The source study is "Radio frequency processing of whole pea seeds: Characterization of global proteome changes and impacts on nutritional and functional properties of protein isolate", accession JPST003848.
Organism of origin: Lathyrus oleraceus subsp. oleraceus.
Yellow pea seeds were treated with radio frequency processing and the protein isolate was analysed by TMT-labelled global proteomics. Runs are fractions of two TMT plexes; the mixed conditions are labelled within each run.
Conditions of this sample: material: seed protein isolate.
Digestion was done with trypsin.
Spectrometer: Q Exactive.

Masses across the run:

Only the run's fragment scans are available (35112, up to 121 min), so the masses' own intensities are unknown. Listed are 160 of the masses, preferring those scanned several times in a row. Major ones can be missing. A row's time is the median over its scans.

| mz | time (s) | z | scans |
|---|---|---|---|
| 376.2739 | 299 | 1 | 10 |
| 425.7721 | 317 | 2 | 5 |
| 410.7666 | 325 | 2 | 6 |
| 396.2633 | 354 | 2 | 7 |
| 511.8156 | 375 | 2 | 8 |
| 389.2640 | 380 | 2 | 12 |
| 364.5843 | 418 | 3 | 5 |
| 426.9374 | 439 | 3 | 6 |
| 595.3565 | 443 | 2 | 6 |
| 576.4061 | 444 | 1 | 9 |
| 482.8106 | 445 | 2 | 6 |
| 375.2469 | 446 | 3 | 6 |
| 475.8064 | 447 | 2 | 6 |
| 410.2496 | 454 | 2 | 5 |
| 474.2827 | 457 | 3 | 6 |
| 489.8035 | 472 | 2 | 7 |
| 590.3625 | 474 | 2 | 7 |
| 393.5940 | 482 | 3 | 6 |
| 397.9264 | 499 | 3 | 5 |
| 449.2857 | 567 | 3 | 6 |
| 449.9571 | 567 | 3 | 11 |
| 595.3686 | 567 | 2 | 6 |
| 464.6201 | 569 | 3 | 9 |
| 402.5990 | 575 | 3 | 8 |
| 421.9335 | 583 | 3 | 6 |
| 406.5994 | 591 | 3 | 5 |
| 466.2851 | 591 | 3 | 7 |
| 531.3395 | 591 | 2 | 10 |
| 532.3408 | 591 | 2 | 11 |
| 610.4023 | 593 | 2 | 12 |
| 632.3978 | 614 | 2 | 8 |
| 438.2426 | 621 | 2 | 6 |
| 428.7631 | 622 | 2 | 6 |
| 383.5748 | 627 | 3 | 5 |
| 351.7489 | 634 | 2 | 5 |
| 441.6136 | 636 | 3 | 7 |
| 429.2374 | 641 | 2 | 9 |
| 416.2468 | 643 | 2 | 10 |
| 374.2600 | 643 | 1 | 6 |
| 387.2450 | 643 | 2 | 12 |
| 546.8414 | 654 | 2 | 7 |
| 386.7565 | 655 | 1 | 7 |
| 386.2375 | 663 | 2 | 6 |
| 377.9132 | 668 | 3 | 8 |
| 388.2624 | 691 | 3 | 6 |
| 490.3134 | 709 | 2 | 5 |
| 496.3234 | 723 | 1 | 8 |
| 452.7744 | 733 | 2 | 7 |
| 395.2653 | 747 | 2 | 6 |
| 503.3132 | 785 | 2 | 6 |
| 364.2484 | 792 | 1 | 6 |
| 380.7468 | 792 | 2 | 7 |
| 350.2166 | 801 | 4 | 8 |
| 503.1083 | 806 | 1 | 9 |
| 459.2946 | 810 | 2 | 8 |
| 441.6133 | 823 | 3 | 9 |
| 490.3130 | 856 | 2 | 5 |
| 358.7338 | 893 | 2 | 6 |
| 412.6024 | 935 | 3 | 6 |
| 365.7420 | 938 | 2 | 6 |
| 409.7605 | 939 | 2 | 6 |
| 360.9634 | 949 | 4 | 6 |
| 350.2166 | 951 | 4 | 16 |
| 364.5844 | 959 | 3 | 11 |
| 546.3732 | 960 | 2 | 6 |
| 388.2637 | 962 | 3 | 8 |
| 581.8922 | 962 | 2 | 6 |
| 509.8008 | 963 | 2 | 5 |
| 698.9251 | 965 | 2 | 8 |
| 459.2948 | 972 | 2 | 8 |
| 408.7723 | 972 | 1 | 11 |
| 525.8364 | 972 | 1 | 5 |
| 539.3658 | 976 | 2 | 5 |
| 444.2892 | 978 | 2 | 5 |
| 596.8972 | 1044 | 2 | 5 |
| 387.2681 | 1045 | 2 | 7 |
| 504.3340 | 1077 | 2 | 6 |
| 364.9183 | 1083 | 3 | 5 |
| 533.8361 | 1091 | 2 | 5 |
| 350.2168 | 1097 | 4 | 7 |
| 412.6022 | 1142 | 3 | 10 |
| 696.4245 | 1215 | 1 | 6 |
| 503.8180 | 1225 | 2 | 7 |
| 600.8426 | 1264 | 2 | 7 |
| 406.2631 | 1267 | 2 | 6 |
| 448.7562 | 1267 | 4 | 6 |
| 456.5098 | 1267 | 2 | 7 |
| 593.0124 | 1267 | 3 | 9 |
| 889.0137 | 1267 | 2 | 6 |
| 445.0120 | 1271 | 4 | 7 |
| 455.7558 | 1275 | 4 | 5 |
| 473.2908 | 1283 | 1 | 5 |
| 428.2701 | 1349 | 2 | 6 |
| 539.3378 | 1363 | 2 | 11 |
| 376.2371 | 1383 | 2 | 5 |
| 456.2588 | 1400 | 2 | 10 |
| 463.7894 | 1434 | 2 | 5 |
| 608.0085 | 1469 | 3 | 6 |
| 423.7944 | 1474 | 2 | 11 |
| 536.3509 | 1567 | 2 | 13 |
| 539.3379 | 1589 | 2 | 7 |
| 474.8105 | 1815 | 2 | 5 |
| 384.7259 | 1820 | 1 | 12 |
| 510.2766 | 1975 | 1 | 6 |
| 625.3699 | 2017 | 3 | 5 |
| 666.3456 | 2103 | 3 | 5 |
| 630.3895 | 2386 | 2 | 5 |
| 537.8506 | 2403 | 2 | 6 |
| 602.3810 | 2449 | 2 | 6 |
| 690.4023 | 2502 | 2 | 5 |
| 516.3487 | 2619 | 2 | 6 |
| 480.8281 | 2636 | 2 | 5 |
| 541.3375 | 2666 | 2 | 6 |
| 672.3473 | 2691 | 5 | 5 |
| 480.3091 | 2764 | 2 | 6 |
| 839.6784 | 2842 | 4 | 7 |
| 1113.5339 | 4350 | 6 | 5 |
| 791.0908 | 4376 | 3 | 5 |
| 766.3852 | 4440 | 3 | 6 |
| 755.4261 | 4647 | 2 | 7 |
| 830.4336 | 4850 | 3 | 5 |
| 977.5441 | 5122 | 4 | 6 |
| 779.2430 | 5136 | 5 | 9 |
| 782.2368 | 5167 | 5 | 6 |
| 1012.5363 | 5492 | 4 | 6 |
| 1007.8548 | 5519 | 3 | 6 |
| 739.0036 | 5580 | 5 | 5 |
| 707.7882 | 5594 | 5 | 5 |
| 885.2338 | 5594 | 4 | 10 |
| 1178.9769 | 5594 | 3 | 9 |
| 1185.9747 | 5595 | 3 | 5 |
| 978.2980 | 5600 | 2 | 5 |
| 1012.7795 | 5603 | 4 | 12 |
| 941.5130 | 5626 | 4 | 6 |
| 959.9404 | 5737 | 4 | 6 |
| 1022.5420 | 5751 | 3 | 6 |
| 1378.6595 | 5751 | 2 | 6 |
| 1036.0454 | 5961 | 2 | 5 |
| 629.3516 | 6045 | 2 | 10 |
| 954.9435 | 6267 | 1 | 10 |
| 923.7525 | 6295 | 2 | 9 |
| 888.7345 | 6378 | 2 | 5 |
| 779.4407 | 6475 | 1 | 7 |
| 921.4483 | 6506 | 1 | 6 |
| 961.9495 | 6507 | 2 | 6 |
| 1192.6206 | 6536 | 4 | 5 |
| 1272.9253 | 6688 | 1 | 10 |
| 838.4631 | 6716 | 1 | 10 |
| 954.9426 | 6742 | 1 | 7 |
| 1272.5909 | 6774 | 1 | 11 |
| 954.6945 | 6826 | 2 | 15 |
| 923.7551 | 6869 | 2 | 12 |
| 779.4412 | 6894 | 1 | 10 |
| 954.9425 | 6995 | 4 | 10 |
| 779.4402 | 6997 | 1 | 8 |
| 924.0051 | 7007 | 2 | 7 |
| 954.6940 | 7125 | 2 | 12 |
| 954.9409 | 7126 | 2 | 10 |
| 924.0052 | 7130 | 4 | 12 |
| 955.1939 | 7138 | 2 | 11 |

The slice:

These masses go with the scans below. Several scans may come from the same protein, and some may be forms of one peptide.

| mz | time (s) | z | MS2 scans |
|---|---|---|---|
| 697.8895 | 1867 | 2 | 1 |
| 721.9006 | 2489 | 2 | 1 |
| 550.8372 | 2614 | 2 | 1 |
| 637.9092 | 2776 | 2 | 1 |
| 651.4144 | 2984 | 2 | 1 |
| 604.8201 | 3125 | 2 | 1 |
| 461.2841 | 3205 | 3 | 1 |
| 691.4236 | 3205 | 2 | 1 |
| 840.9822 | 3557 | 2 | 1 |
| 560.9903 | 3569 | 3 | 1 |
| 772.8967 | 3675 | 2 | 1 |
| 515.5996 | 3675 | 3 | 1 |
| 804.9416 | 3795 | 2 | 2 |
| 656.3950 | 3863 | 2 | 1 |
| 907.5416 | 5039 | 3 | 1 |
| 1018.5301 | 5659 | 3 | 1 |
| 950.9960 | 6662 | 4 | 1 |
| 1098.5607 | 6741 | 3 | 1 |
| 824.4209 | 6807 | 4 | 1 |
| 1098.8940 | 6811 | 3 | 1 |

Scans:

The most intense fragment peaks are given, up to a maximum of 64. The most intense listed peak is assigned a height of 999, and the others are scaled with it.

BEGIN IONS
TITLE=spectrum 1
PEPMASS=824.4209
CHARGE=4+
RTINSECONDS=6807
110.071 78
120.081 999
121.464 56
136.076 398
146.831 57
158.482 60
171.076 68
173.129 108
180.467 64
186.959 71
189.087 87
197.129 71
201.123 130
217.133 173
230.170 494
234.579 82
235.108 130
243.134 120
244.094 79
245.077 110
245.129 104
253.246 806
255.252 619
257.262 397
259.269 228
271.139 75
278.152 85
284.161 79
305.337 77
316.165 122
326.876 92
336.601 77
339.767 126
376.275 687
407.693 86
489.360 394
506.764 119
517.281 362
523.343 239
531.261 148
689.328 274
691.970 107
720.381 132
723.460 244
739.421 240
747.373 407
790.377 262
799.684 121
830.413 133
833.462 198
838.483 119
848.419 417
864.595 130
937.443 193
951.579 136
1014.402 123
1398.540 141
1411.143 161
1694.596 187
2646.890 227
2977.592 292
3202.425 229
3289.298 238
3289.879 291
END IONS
Putative peptide: [TMT6plex]-ATN[Deamidated]GDTFLGGEDFDNALLDFLVSEFK[TMT6plex]
Confidence: good
Ion assignments: Imm-F 120.081 | y1+ 376.275 | intact tag 230.170 | b3+ 517.281 | b5+ 689.328 | b6+ 790.377 | y4+ 739.421 | y2+ 523.343 | b7+ 937.443 | y5+ 838.483 | internal GGE 244.094

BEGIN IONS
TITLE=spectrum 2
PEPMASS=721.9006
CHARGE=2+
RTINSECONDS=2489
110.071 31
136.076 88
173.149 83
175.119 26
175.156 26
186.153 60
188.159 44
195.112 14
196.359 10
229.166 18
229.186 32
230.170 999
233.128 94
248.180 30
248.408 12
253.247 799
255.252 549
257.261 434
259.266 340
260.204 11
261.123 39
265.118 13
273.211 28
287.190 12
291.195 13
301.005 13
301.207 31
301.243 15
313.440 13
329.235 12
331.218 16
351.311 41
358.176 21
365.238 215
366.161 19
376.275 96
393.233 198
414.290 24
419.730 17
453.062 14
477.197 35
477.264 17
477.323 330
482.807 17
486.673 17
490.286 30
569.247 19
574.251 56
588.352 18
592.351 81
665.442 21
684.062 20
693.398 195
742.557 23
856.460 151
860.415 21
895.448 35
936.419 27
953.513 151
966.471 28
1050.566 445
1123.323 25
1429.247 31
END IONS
Putative peptide: [TMT6plex]-YPPYTDTK[TMT6plex]
Confidence: firm
Ion assignments: intact tag 230.170 | y7+ 1050.566 | y2+ 477.323 | a1+ 365.238 | b1+ 393.233 | y4+ 693.398 | y6+ 953.513 | y5+ 856.460 | y1+ 376.275 | Imm-Y 136.076 | y3+ 592.351 | internal PPYTD 574.251 | internal PYTD 477.197 | b2+ 490.286 | b6+ 966.471 | internal PPY 358.176 | y5-H2O++ 419.730 | y6++ 477.264

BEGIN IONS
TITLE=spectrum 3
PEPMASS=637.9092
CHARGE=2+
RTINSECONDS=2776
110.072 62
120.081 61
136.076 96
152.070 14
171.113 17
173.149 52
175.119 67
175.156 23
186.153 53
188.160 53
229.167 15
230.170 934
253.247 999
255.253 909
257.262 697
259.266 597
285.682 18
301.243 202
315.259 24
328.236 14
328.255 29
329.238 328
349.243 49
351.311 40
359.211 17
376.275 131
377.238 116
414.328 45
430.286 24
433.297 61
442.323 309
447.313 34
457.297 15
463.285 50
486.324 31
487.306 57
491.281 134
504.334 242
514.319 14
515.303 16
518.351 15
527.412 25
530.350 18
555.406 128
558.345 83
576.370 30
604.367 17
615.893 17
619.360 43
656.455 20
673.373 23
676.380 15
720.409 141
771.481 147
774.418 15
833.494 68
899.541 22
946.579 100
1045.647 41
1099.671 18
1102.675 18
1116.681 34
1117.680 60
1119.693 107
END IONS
Putative peptide: [TMT6plex]-VLITDQK[TMT6plex]
Confidence: firm
Ion assignments: intact tag 230.170 | b1+ 329.238 | b2+ 442.323 | y2+ 504.334 | a1+ 301.243 | b5+ 771.481 | y4+ 720.409 | y1+ 376.275 | b3+ 555.406 | y6+ 946.579 | y5+ 833.494 | y2-NH3+ 487.306 | a2+ 414.328 | y3+ 619.360 | y2-H2O+ 486.324 | a3+ 527.412 | b6+ 899.541 | b4+ 656.455

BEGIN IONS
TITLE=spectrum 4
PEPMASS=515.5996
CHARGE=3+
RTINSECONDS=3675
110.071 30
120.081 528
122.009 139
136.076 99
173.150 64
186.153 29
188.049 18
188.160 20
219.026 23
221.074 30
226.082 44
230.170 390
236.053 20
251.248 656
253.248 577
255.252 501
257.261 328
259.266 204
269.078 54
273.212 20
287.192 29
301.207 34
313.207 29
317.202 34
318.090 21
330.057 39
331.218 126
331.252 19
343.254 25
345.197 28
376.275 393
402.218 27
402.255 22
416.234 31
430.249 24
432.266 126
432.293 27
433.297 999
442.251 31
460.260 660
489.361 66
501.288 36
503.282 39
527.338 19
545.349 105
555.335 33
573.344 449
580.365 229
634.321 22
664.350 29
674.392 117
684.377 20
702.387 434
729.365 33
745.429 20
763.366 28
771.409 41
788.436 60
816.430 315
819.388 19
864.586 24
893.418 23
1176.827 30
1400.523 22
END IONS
Putative peptide: [+229.1629]-TELENC[+45.9877]FGK[+229.1629]
Confidence: good
Ion assignments: y2+ 433.297 | b2+ 460.260 | Imm-F 120.081 | b3+ 573.344 | b4+ 702.387 | y1+ 376.275 | intact tag 230.170 | b5+ 816.430 | y3+ 580.365 | a2+ 432.266 | b1+ 331.218 | a4+ 674.392 | a3+ 545.349 | a5+ 788.436 | b3-H2O+ 555.335 | y4+ 729.365 | b2-H2O+ 442.251 | b4-H2O+ 684.377

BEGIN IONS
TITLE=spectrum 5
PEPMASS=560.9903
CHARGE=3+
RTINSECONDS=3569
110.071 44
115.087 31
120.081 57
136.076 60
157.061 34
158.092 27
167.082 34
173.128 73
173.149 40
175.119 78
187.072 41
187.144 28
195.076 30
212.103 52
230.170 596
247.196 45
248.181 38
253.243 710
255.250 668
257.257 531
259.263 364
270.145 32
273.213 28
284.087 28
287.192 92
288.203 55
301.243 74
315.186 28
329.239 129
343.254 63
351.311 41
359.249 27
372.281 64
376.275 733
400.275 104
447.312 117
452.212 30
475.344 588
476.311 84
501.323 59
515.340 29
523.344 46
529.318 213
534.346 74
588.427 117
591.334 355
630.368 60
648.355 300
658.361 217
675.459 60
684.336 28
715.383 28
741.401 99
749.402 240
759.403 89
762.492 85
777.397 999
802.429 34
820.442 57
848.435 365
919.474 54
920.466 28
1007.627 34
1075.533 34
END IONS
Putative peptide: [TMT6plex]-VFDGEAASSLVK[TMT6plex]
Confidence: firm
Ion assignments: b5+ 777.397 | y1+ 376.275 | intact tag 230.170 | y2+ 475.344 | b6+ 848.435 | b3+ 591.334 | b4+ 648.355 | a5+ 749.402 | b1+ 329.239 | y3+ 588.427 | y5+ 762.492 | b2+ 476.311 | a1+ 301.243 | y4+ 675.459 | Imm-F 120.081 | a6+ 820.442 | b7+ 919.474 | internal GE 187.072 | b9-H2O+ 1075.533 | y1-NH3+ 359.249

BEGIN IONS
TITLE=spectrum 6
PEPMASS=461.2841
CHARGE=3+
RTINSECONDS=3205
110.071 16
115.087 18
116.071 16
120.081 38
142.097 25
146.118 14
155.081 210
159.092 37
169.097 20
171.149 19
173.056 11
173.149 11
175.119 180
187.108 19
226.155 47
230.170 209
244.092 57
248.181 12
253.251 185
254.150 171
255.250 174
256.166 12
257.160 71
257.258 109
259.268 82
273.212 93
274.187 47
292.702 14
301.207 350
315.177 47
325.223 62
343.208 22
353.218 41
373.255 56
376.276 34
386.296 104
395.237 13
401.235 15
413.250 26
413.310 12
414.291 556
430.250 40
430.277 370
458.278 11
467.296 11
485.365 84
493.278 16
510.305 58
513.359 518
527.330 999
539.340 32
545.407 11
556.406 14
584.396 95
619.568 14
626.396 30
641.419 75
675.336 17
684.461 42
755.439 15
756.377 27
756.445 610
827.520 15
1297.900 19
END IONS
Putative peptide: [TMT6plex]-ALVAGDVPGVVR
Confidence: firm
Ion assignments: y5+ 527.330 | b6+ 756.445 | b2+ 414.291 | b3+ 513.359 | y4+ 430.277 | b1+ 301.207 | internal PG 155.081 | intact tag 230.170 | y1+ 175.119 | internal VPG 254.150 | a2+ 386.296 | b4+ 584.396 | a1+ 273.212 | a3+ 485.365 | b5+ 641.419 | y2-NH3+ 257.160 | y5-NH3+ 510.305 | internal AGD 244.092 | y3+ 373.255 | y2+ 274.187 | internal VPGV 353.218 | y6+ 626.396 | y4-NH3+ 413.250 | internal GVV 256.166 | internal GD 173.056

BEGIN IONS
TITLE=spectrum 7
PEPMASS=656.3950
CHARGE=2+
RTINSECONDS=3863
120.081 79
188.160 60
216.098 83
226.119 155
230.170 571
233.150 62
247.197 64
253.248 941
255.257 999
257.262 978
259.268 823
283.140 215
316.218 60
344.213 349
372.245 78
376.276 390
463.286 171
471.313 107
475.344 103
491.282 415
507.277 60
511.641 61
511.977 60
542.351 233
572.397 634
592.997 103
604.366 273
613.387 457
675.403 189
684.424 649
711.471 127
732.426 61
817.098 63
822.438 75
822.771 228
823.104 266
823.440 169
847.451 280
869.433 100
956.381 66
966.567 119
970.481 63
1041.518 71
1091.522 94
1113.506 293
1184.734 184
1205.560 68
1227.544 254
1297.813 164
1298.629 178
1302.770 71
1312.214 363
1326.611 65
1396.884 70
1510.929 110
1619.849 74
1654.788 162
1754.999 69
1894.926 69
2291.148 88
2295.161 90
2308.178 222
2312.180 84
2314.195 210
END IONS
Putative peptide: [TMT6plex]-AAVAAAPQGLTI
Confidence: good
Ion assignments: b6+ 684.424 | intact tag 230.170 | b5+ 613.387 | b4+ 542.351 | b9+ 966.567 | b3+ 471.313 | b2+ 372.245 | y2+ 233.150

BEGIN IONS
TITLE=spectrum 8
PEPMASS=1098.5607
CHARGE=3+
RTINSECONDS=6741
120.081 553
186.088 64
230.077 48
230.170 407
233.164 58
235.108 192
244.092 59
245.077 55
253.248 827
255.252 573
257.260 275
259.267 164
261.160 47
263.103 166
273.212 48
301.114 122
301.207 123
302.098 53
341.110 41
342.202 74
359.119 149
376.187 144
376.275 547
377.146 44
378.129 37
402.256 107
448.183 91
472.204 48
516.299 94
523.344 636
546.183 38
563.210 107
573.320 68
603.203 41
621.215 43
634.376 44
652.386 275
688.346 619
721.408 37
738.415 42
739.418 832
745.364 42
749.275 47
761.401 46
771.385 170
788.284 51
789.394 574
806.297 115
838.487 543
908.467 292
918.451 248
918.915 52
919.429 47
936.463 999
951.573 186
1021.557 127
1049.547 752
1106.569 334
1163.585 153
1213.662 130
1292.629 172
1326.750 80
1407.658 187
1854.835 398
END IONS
Compared with scan 1, the neutral mass is about 0.99 Da lighter. Recurring here: that scan's y1+, y2+, y4+ and y5+. Moved by the same mass: that scan's b3+ to 516.299, b5+ to 688.346, b6+ to 789.394, b7+ to 936.463.
Putative peptide: [TMT6plex]-ATNGDTFLGGEDFDNALLDFLVSEFK[TMT6plex]
Confidence: firm
Ion assignments: b7+ 936.463 | y4+ 739.418 | b8+ 1049.547 | y2+ 523.344 | b5+ 688.346 | b6+ 789.394 | Imm-F 120.081 | y1+ 376.275 | y5+ 838.487 | intact tag 230.170 | b16+ 1854.835 | b9+ 1106.569 | a7+ 908.467 | y3+ 652.386 | b7-H2O+ 918.451 | internal DF-CO 235.108 | b12+ 1407.658 | y6+ 951.573 | b11+ 1292.629 | b6-H2O+ 771.385 | internal DF 263.103 | b10+ 1163.585 | internal GGED 359.119 | internal LDF 376.187 | y8+ 1213.662 | a8+ 1021.557 | b1+ 301.207 | internal DNA 301.114 | b2+ 402.256 | b3+ 516.299 | internal FDNA 448.183 | y9+ 1326.750 | internal LLD 342.202 | b4+ 573.320 | internal NA 186.088 | internal GGE 244.092 | internal FL-CO 233.164 | internal ED 245.077 | internal GED 302.098 | internal DN 230.077 | a1+ 273.212 | internal FL 261.160 | b7-NH3+ 919.429 | a6+ 761.401 | internal FDN 377.146 | y3-H2O+ 634.376 | internal DFD 378.129 | y4-H2O+ 721.408

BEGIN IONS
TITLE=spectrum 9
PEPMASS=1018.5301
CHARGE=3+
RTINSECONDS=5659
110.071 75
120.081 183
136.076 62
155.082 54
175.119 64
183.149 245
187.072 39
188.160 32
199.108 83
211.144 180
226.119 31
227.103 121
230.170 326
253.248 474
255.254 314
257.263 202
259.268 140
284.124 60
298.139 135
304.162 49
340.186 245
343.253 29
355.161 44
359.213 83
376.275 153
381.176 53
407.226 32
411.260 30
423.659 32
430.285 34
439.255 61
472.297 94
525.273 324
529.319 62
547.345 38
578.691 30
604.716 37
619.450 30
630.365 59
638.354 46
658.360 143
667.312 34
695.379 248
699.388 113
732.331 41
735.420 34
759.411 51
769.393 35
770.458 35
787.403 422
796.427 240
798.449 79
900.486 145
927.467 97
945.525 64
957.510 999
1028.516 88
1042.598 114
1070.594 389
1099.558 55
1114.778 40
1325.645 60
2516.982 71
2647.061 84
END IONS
Putative peptide: [+229.1629]-ELGEEIGIPIEVYGPEATMTGIC[+45.9877]K[+229.1629]
Confidence: tentative
Other candidates: [+229.1629]-ELGEEIGIPLEVYGPEATMTGIC[+45.9877]K[+229.1629] (tentative)
The I/L forms fit the peaks equally well.
Ion assignments (first sequence): b7+ 957.510 | b5+ 787.403 | b8+ 1070.594 | intact tag 230.170 | y2+ 525.273 | y4+ 695.379 | internal PIE 340.186 | internal IP-CO 183.149 | y5+ 796.427 | internal IP 211.144 | y1+ 376.275 | b6+ 900.486 | b4+ 658.360 | internal PEA 298.139 | internal PE 227.103 | a8+ 1042.598 | y6+ 927.467 | b2+ 472.297 | y7+ 1028.516 | b1+ 359.213 | internal PE-CO 199.108 | b3+ 529.319 | Imm-Y 136.076 | internal PIEV 439.255 | internal GPE 284.124 | y10+ 1325.645 | a4+ 630.365 | y8+ 1099.558 | internal GP 155.082 | a5+ 759.411 | y3+ 638.354 | internal GPEA 355.161 | internal GE 187.072 | b5-H2O+ 769.393

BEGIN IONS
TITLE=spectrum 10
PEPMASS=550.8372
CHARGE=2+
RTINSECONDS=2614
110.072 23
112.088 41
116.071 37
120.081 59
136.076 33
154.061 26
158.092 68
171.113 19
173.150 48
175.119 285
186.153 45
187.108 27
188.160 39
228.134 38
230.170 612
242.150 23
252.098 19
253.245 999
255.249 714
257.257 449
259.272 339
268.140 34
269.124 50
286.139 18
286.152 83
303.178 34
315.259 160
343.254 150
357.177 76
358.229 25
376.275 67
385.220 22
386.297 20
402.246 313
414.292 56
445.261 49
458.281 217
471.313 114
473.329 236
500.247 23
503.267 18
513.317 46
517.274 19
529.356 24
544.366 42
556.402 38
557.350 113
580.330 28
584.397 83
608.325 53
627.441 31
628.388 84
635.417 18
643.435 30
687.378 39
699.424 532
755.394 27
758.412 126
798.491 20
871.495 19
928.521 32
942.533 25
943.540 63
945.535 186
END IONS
Putative peptide: [TMT6plex]-IAGLDVQR
Confidence: good
Other candidates: [TMT6plex]-IAGIDVQR (speculative)
The I/L forms fit the peaks equally well.
Ion assignments (first sequence): intact tag 230.170 | b5+ 699.424 | y3+ 402.246 | y1+ 175.119 | a1+ 315.259 | b1+ 343.254 | y7+ 758.412 | b3+ 471.313 | b4+ 584.397 | y2-NH3+ 286.152 | internal AGLD 357.177 | y1-NH3+ 158.092 | b2+ 414.292 | Imm-R-NH3 112.088 | y6+ 687.378 | a4+ 556.402 | y2+ 303.178 | internal AGL 242.150 | y4-NH3+ 500.247 | y3-NH3+ 385.220 | a2+ 386.297 | b6+ 798.491 | y4+ 517.274 | internal GLD 286.139

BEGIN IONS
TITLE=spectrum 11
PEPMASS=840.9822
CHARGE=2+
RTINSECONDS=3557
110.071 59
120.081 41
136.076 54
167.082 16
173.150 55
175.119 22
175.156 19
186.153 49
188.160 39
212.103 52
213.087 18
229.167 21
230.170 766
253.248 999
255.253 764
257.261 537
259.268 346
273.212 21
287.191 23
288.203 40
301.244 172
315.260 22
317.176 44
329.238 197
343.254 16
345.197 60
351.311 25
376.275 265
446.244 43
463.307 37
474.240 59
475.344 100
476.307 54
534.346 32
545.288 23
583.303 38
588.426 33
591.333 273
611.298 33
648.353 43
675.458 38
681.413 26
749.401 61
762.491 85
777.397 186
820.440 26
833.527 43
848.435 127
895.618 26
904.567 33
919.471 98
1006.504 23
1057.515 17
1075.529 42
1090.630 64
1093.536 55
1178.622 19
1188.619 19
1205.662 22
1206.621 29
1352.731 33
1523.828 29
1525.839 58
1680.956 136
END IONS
The same neutral mass as scan 5, in a different charge state and at about the same time. The peaks in common include scan 5's b5+, b6+, b7+, y1+, y2+, y3+, y4+ and y5+.
Putative peptide: [TMT6plex]-VFDGEAASSLVK[TMT6plex]
Confidence: firm
Ion assignments: intact tag 230.170 | b3+ 591.333 | y1+ 376.275 | b1+ 329.238 | b5+ 777.397 | a1+ 301.244 | p+ 1680.956 | b6+ 848.435 | y2+ 475.344 | b7+ 919.471 | y5+ 762.491 | y9+ 1090.630 | a5+ 749.401 | b9+ 1093.536 | b2+ 476.307 | b4+ 648.353 | y6+ 833.527 | b9-H2O+ 1075.529 | Imm-F 120.081 | y4+ 675.458 | y3+ 588.426 | y11+ 1352.731 | y7+ 904.567 | b10+ 1206.621 | a6+ 820.440 | b8+ 1006.504 | y10+ 1205.662 | b10-H2O+ 1188.619 | a10+ 1178.622

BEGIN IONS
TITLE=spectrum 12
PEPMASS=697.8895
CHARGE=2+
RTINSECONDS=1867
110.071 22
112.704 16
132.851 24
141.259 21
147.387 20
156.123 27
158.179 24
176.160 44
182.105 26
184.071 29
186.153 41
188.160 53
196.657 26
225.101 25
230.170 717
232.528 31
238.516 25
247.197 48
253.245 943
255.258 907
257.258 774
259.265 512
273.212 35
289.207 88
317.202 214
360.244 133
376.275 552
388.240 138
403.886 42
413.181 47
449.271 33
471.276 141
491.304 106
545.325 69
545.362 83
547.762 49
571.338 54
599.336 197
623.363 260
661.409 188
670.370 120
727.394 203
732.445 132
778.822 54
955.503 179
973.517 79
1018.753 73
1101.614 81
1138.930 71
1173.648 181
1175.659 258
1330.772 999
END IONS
Putative peptide: [TMT6plex]-SAM[Oxidation]QAGIDK[TMT6plex]
Confidence: good
Ion assignments: intact tag 230.170 | y1+ 376.275 | b1+ 317.202 | b6-CH4SO+ 727.394 | b4-CH4SO+ 599.336 | y4+ 661.409 | b8-CH4SO+ 955.503 | b3-CH4SO+ 471.276 | b2+ 388.240 | a2+ 360.244 | y5+ 732.445 | b5-CH4SO+ 670.370 | y2+ 491.304 | a1+ 289.207

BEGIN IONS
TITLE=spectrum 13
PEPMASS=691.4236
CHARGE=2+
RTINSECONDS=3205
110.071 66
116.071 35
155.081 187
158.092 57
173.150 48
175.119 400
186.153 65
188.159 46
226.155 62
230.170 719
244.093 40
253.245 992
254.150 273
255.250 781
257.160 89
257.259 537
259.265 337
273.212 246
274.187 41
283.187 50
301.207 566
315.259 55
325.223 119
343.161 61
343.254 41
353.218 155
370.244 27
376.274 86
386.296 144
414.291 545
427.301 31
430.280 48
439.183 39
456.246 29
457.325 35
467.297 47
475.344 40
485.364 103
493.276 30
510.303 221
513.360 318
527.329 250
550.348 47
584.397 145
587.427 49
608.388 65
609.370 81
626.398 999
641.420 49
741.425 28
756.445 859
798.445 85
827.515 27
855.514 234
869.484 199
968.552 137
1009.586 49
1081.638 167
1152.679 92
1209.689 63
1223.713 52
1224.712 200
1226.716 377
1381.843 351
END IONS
Same neutral mass as scan 6, in a different charge state and at about the same time. Shared peaks include scan 6's b4+, b5+, b6+, y1+, y2+, y4+, y5+ and y6+.
Putative peptide: [TMT6plex]-ALVAGDVPGVVR
Confidence: firm
Ion assignments: y6+ 626.398 | b6+ 756.445 | intact tag 230.170 | b1+ 301.207 | b2+ 414.291 | y1+ 175.119 | p+ 1381.843 | b3+ 513.360 | internal VPG 254.150 | y5+ 527.329 | a1+ 273.212 | b7+ 855.514 | y5-NH3+ 510.303 | y9+ 869.484 | internal PG 155.081 | y11+ 1081.638 | internal VPGV 353.218 | b4+ 584.397 | a2+ 386.296 | y10+ 968.552 | a3+ 485.364 | y2-NH3+ 257.160 | y8+ 798.445 | y6-NH3+ 609.370 | internal VAGD 343.161 | y1-NH3+ 158.092 | b9+ 1009.586 | b5+ 641.420 | y4+ 430.280 | y2+ 274.187 | internal AGD 244.093 | y7+ 741.425 | a7+ 827.515

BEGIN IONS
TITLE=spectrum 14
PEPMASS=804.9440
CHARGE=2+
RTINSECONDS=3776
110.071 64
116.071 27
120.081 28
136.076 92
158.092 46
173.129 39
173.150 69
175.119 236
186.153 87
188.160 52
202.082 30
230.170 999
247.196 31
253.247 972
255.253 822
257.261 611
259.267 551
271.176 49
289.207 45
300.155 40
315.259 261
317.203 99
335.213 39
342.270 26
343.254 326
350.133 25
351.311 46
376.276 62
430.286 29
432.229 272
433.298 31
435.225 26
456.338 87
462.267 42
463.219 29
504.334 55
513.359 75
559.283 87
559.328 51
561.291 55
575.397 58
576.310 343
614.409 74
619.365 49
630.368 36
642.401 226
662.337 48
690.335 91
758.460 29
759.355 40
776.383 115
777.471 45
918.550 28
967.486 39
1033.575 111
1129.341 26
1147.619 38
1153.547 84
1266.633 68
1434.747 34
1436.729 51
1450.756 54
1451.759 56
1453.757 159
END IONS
Putative peptide: [TMT6plex]-LLGEYLDNSSIR
Confidence: firm
Ion assignments: intact tag 230.170 | y5+ 576.310 | b1+ 343.254 | a1+ 315.259 | y1+ 175.119 | b4+ 642.401 | b7+ 1033.575 | Imm-Y 136.076 | y5-NH3+ 559.283 | b2+ 456.338 | y10+ 1153.547 | b3+ 513.359 | a4+ 614.409 | y11+ 1266.633 | y2-NH3+ 271.176 | y1-NH3+ 158.092 | y4+ 462.267 | internal LGE 300.155 | y8+ 967.486 | b8+ 1147.619 | internal LGEY 463.219 | b6+ 918.550 | internal GEY 350.133

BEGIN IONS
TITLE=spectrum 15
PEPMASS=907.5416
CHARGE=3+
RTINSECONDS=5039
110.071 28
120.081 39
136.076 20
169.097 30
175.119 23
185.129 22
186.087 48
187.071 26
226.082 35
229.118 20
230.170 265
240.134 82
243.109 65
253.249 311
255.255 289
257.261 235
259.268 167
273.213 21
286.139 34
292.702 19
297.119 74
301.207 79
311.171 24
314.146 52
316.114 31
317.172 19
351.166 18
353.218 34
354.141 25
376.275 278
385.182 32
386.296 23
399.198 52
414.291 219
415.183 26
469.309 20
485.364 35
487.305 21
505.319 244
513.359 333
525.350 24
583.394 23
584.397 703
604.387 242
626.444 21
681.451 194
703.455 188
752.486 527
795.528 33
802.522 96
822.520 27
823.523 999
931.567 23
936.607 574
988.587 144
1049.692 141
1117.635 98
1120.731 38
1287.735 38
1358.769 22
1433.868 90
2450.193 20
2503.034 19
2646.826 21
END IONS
Putative peptide: [TMT6plex]-ALVAPAALIAQNAGIEGEVVVEK[TMT6plex]
Confidence: firm
Ion assignments: b7+ 823.523 | b4+ 584.397 | b8+ 936.607 | b6+ 752.486 | b3+ 513.359 | y1+ 376.275 | intact tag 230.170 | y2+ 505.319 | y3+ 604.387 | b2+ 414.291 | b5+ 681.451 | y4+ 703.455 | y7+ 988.587 | b9+ 1049.692 | y8+ 1117.635 | y5+ 802.522 | b13+ 1433.868 | internal APA 240.134 | b1+ 301.207 | internal QN 243.109 | internal AQN 314.146 | internal NA 186.087 | y10+ 1287.735 | b10+ 1120.731 | a3+ 485.364 | internal GEV 286.139 | internal PAAL 353.218 | a7+ 795.528 | internal AQNA 385.182 | internal EGE 316.114 | internal AP 169.097 | internal EG 187.071 | internal EGEV 415.183 | internal APAA 311.171 | a2+ 386.296 | y6+ 931.567 | y11+ 1358.769 | internal AL 185.129 | y2-H2O+ 487.305 | a1+ 273.213 | internal EV 229.118

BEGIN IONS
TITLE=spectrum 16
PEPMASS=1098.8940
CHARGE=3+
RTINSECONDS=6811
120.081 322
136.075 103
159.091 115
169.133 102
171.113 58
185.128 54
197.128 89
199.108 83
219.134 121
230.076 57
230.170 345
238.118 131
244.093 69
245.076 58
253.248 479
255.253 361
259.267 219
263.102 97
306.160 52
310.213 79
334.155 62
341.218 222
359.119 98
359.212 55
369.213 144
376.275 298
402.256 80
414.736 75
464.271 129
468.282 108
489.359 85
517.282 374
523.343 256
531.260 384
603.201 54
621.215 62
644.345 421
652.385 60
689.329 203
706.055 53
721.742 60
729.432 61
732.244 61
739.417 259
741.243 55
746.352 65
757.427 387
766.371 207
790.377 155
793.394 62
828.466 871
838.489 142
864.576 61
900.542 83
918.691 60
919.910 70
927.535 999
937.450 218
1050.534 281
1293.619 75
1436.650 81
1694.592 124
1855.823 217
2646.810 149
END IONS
The same neutral mass as scan 1, at another charge and at about the same time. Shared peaks include scan 1's b3+, b5+, b6+, b7+, y1+, y2+, y4+ and y5+.
Putative peptide: [TMT6plex]-ATN[Deamidated]GDTFLGGEDFDNALLDFLVSEFK[TMT6plex]
Confidence: firm
Ion assignments: b3+ 517.282 | intact tag 230.170 | Imm-F 120.081 | y1+ 376.275 | b8+ 1050.534 | y4+ 739.417 | y2+ 523.343 | b7+ 937.450 | b16+ 1855.823 | b5+ 689.329 | b6+ 790.377 | y5+ 838.489 | internal GGED 359.119 | b2+ 402.256 | b11+ 1293.619 | internal GGE 244.093 | y3+ 652.385

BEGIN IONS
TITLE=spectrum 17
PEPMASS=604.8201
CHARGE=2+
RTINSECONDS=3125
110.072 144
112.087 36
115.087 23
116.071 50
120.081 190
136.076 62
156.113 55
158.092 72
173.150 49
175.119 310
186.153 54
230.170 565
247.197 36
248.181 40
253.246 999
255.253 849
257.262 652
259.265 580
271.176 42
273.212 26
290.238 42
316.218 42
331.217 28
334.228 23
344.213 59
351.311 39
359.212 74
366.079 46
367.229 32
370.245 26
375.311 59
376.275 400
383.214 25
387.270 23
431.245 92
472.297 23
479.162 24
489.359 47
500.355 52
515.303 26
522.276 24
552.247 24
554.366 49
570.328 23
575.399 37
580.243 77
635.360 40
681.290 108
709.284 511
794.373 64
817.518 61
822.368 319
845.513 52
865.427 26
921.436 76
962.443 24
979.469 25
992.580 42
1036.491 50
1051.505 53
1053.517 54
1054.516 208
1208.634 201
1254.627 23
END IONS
Putative peptide: [+229.1629]-NSC[+45.9877]ELVLR
Confidence: good
Ion assignments: intact tag 230.170 | b4+ 709.284 | b5+ 822.368 | y1+ 175.119 | p+ 1208.634 | a4+ 681.290 | b2+ 431.245 | b3+ 580.243 | b6+ 921.436 | y1-NH3+ 158.092 | a5+ 794.373 | b1+ 344.213 | y4+ 500.355 | internal SC[+45.9877]E 366.079 | a1+ 316.218 | y2-NH3+ 271.176 | Imm-R-NH3 112.087 | y7+ 865.427 | y3-NH3+ 370.245 | a3+ 552.247 | internal SC[+45.9877]EL 479.162 | y3+ 387.270

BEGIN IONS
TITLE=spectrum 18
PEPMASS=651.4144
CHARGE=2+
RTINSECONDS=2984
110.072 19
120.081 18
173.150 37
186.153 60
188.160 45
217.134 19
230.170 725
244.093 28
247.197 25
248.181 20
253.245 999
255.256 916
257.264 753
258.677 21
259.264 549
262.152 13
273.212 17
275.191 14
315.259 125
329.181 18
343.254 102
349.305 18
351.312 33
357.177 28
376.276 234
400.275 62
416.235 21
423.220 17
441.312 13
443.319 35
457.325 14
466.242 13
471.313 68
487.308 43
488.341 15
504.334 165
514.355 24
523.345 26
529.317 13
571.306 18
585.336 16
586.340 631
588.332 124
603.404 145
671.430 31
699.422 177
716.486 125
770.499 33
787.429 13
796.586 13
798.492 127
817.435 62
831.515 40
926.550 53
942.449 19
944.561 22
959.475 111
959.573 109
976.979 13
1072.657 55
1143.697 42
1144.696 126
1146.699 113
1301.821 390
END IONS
Putative peptide: [TMT6plex]-LGADIVQK[TMT6plex]
Confidence: firm
Ion assignments: intact tag 230.170 | b4+ 586.340 | p+ 1301.821 | y1+ 376.276 | b5+ 699.422 | y2+ 504.334 | y3+ 603.404 | b6+ 798.492 | y4+ 716.486 | a1+ 315.259 | y7+ 959.573 | b1+ 343.254 | b3+ 471.313 | b2+ 400.275 | b7+ 926.550 | y2-NH3+ 487.308 | y5+ 831.515 | a3+ 443.319 | a6+ 770.499 | a5+ 671.430 | internal GADI 357.177 | internal GAD 244.093

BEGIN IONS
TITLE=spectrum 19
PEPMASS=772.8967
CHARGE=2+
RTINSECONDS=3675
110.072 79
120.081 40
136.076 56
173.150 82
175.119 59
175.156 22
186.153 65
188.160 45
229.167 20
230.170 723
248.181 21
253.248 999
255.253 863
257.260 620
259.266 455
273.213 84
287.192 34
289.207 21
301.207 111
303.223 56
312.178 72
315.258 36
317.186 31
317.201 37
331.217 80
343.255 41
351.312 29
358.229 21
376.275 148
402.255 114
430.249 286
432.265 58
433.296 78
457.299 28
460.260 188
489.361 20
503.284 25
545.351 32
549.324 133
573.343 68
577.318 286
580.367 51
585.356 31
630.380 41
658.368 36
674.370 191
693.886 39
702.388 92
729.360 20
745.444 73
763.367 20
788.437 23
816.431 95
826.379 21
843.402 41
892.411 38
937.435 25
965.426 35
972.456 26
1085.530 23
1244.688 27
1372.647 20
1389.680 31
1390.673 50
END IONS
The same neutral mass as scan 4, at another charge and at about the same time. The peaks in common include that scan's b2+, b3+, b4+, b5+, y1+, y2+, y3+ and y4+.
Putative peptide: [+229.1629]-TELENC[+45.9877]FGK[+229.1629]
Confidence: good
Ion assignments: intact tag 230.170 | b2+ 460.260 | y1+ 376.275 | b5+ 816.431 | b4+ 702.388 | b1+ 331.217 | y2+ 433.296 | b3+ 573.343 | a2+ 432.265 | a1+ 303.223 | y3+ 580.367 | y5+ 843.402 | Imm-F 120.081 | b6+ 965.426 | a3+ 545.351 | a6+ 937.435 | y7+ 1085.530 | a5+ 788.437 | y5-NH3+ 826.379 | y4+ 729.360

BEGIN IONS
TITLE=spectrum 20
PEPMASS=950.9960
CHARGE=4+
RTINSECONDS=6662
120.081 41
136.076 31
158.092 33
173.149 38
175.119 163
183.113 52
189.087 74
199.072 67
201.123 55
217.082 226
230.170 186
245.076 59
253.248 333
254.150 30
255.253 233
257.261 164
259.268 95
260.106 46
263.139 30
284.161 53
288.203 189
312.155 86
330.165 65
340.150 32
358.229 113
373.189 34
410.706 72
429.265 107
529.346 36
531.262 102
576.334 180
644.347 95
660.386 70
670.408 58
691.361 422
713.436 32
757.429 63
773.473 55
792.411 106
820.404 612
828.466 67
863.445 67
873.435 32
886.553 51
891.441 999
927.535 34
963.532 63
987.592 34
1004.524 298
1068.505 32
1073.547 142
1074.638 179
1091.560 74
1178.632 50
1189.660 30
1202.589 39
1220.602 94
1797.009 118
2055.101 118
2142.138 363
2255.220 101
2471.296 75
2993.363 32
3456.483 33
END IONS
Putative peptide: [TMT6plex]-QAFDEAIAELDSLNEESYK[TMT6plex]DSTLIMQLLR
Confidence: fair
Ion assignments: b6+ 891.441 | b5+ 820.404 | b4+ 691.361 | b7+ 1004.524 | internal ES 217.082 | y2+ 288.203 | intact tag 230.170 | b3+ 576.334 | y9+ 1074.638 | y1+ 175.119 | y15+ 2055.101 | y13+ 1797.009 | b1+ 358.229 | b2+ 429.265 | a5+ 792.411 | internal ST 189.087 | y5+ 660.386 | internal ES-H2O 199.072 | a6+ 863.445 | y14++ 963.532 | internal DE 245.076 | y6+ 773.473 | internal SL 201.123 | internal SL-H2O 183.113 | y7+ 886.553 | internal MQ 260.106 | Imm-F 120.081 | y4+ 529.346 | y8+ 987.592 | internal IMQ 373.189 | y1-NH3+ 158.092 | b6-H2O+ 873.435 | Imm-Y 136.076 | y10+ 1189.660

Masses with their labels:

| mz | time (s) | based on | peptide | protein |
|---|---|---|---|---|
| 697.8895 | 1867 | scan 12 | [TMT6plex]-SAM[Oxidation]QAGIDK[TMT6plex] | RuBisCO large subunit-binding protein subunit alpha, chloroplastic (P08926) |
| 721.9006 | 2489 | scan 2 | [TMT6plex]-YPPYTDTK[TMT6plex] | Aldehyde dehydrogenase (A0A9D5AFH7) |
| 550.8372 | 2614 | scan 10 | [TMT6plex]-IAGLDVQR | HSP1 |
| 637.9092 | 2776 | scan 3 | [TMT6plex]-VLITDQK[TMT6plex] | RuBisCO large subunit-binding protein subunit alpha, chloroplastic (P08926) |
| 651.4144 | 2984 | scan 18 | [TMT6plex]-LGADIVQK[TMT6plex] | RuBisCO large subunit-binding protein subunit alpha, chloroplastic (P08926) |
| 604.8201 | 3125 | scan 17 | [+229.1629]-NSC[+45.9877]ELVLR | Aldehyde dehydrogenase (A0A9D5AFH7) |
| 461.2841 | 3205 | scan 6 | [TMT6plex]-ALVAGDVPGVVR | Aldehyde dehydrogenase (A0A9D5AFH7) |
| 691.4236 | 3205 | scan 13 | [TMT6plex]-ALVAGDVPGVVR | Aldehyde dehydrogenase (A0A9D5AFH7) |
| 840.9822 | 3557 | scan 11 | [TMT6plex]-VFDGEAASSLVK[TMT6plex] | Aldehyde dehydrogenase (A0A9D5AFH7) |
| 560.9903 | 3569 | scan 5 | [TMT6plex]-VFDGEAASSLVK[TMT6plex] | Aldehyde dehydrogenase (A0A9D5AFH7) |
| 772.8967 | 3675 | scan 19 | [+229.1629]-TELENC[+45.9877]FGK[+229.1629] | Aldehyde dehydrogenase (A0A9D5AFH7) |
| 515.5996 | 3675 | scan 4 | [+229.1629]-TELENC[+45.9877]FGK[+229.1629] | Aldehyde dehydrogenase (A0A9D5AFH7) |
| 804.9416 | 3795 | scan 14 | [TMT6plex]-LLGEYLDNSSIR | Aldehyde dehydrogenase (A0A9D5AFH7) |
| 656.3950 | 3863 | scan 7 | [TMT6plex]-AAVAAAPQGLTI | RuBisCO large subunit-binding protein subunit alpha, chloroplastic (P08926) |
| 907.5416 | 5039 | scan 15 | [TMT6plex]-ALVAPAALIAQNAGIEGEVVVEK[TMT6plex] | RuBisCO large subunit-binding protein subunit alpha, chloroplastic (P08926) |
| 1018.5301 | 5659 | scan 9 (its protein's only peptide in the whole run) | [+229.1629]-ELGEEIGIPIEVYGPEATMTGIC[+45.9877]K[+229.1629] (I or L uncertain) | ATP citrate synthase (A0A9D5BLA5) (rests on one peptide) |
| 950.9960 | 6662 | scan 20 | [TMT6plex]-QAFDEAIAELDSLNEESYK[TMT6plex]DSTLIMQLLR (uncertain) | - |
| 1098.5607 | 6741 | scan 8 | [TMT6plex]-ATNGDTFLGGEDFDNALLDFLVSEFK[TMT6plex] | HSP1 |
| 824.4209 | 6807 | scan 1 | [TMT6plex]-ATN[Deamidated]GDTFLGGEDFDNALLDFLVSEFK[TMT6plex] | HSP1 |
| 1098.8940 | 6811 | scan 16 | [TMT6plex]-ATN[Deamidated]GDTFLGGEDFDNALLDFLVSEFK[TMT6plex] | HSP1 |

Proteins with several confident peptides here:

- Scans 1, 8, 10 and 16: 2 peptides of Heat shock 70 kDa protein, mitochondrial (HSP1, P37900). These scans cover residues 210-217 and 264-289 of its 675 residues.
- Scans 2, 4, 5, 6, 11, 13, 14, 17 and 19: 6 peptides of Aldehyde dehydrogenase (KIW84_052623, A0A9D5AFH7). These scans cover residues 2-13, 73-80, 157-168, 271-279, 450-457 and 463-474 of its 480 residues.
- Scans 3, 7, 12, 15 and 18: 5 peptides of RuBisCO large subunit-binding protein subunit alpha, chloroplastic (P08926). These scans cover residues 60-68, 265-271, 485-515 and 576-587 of its 587 residues.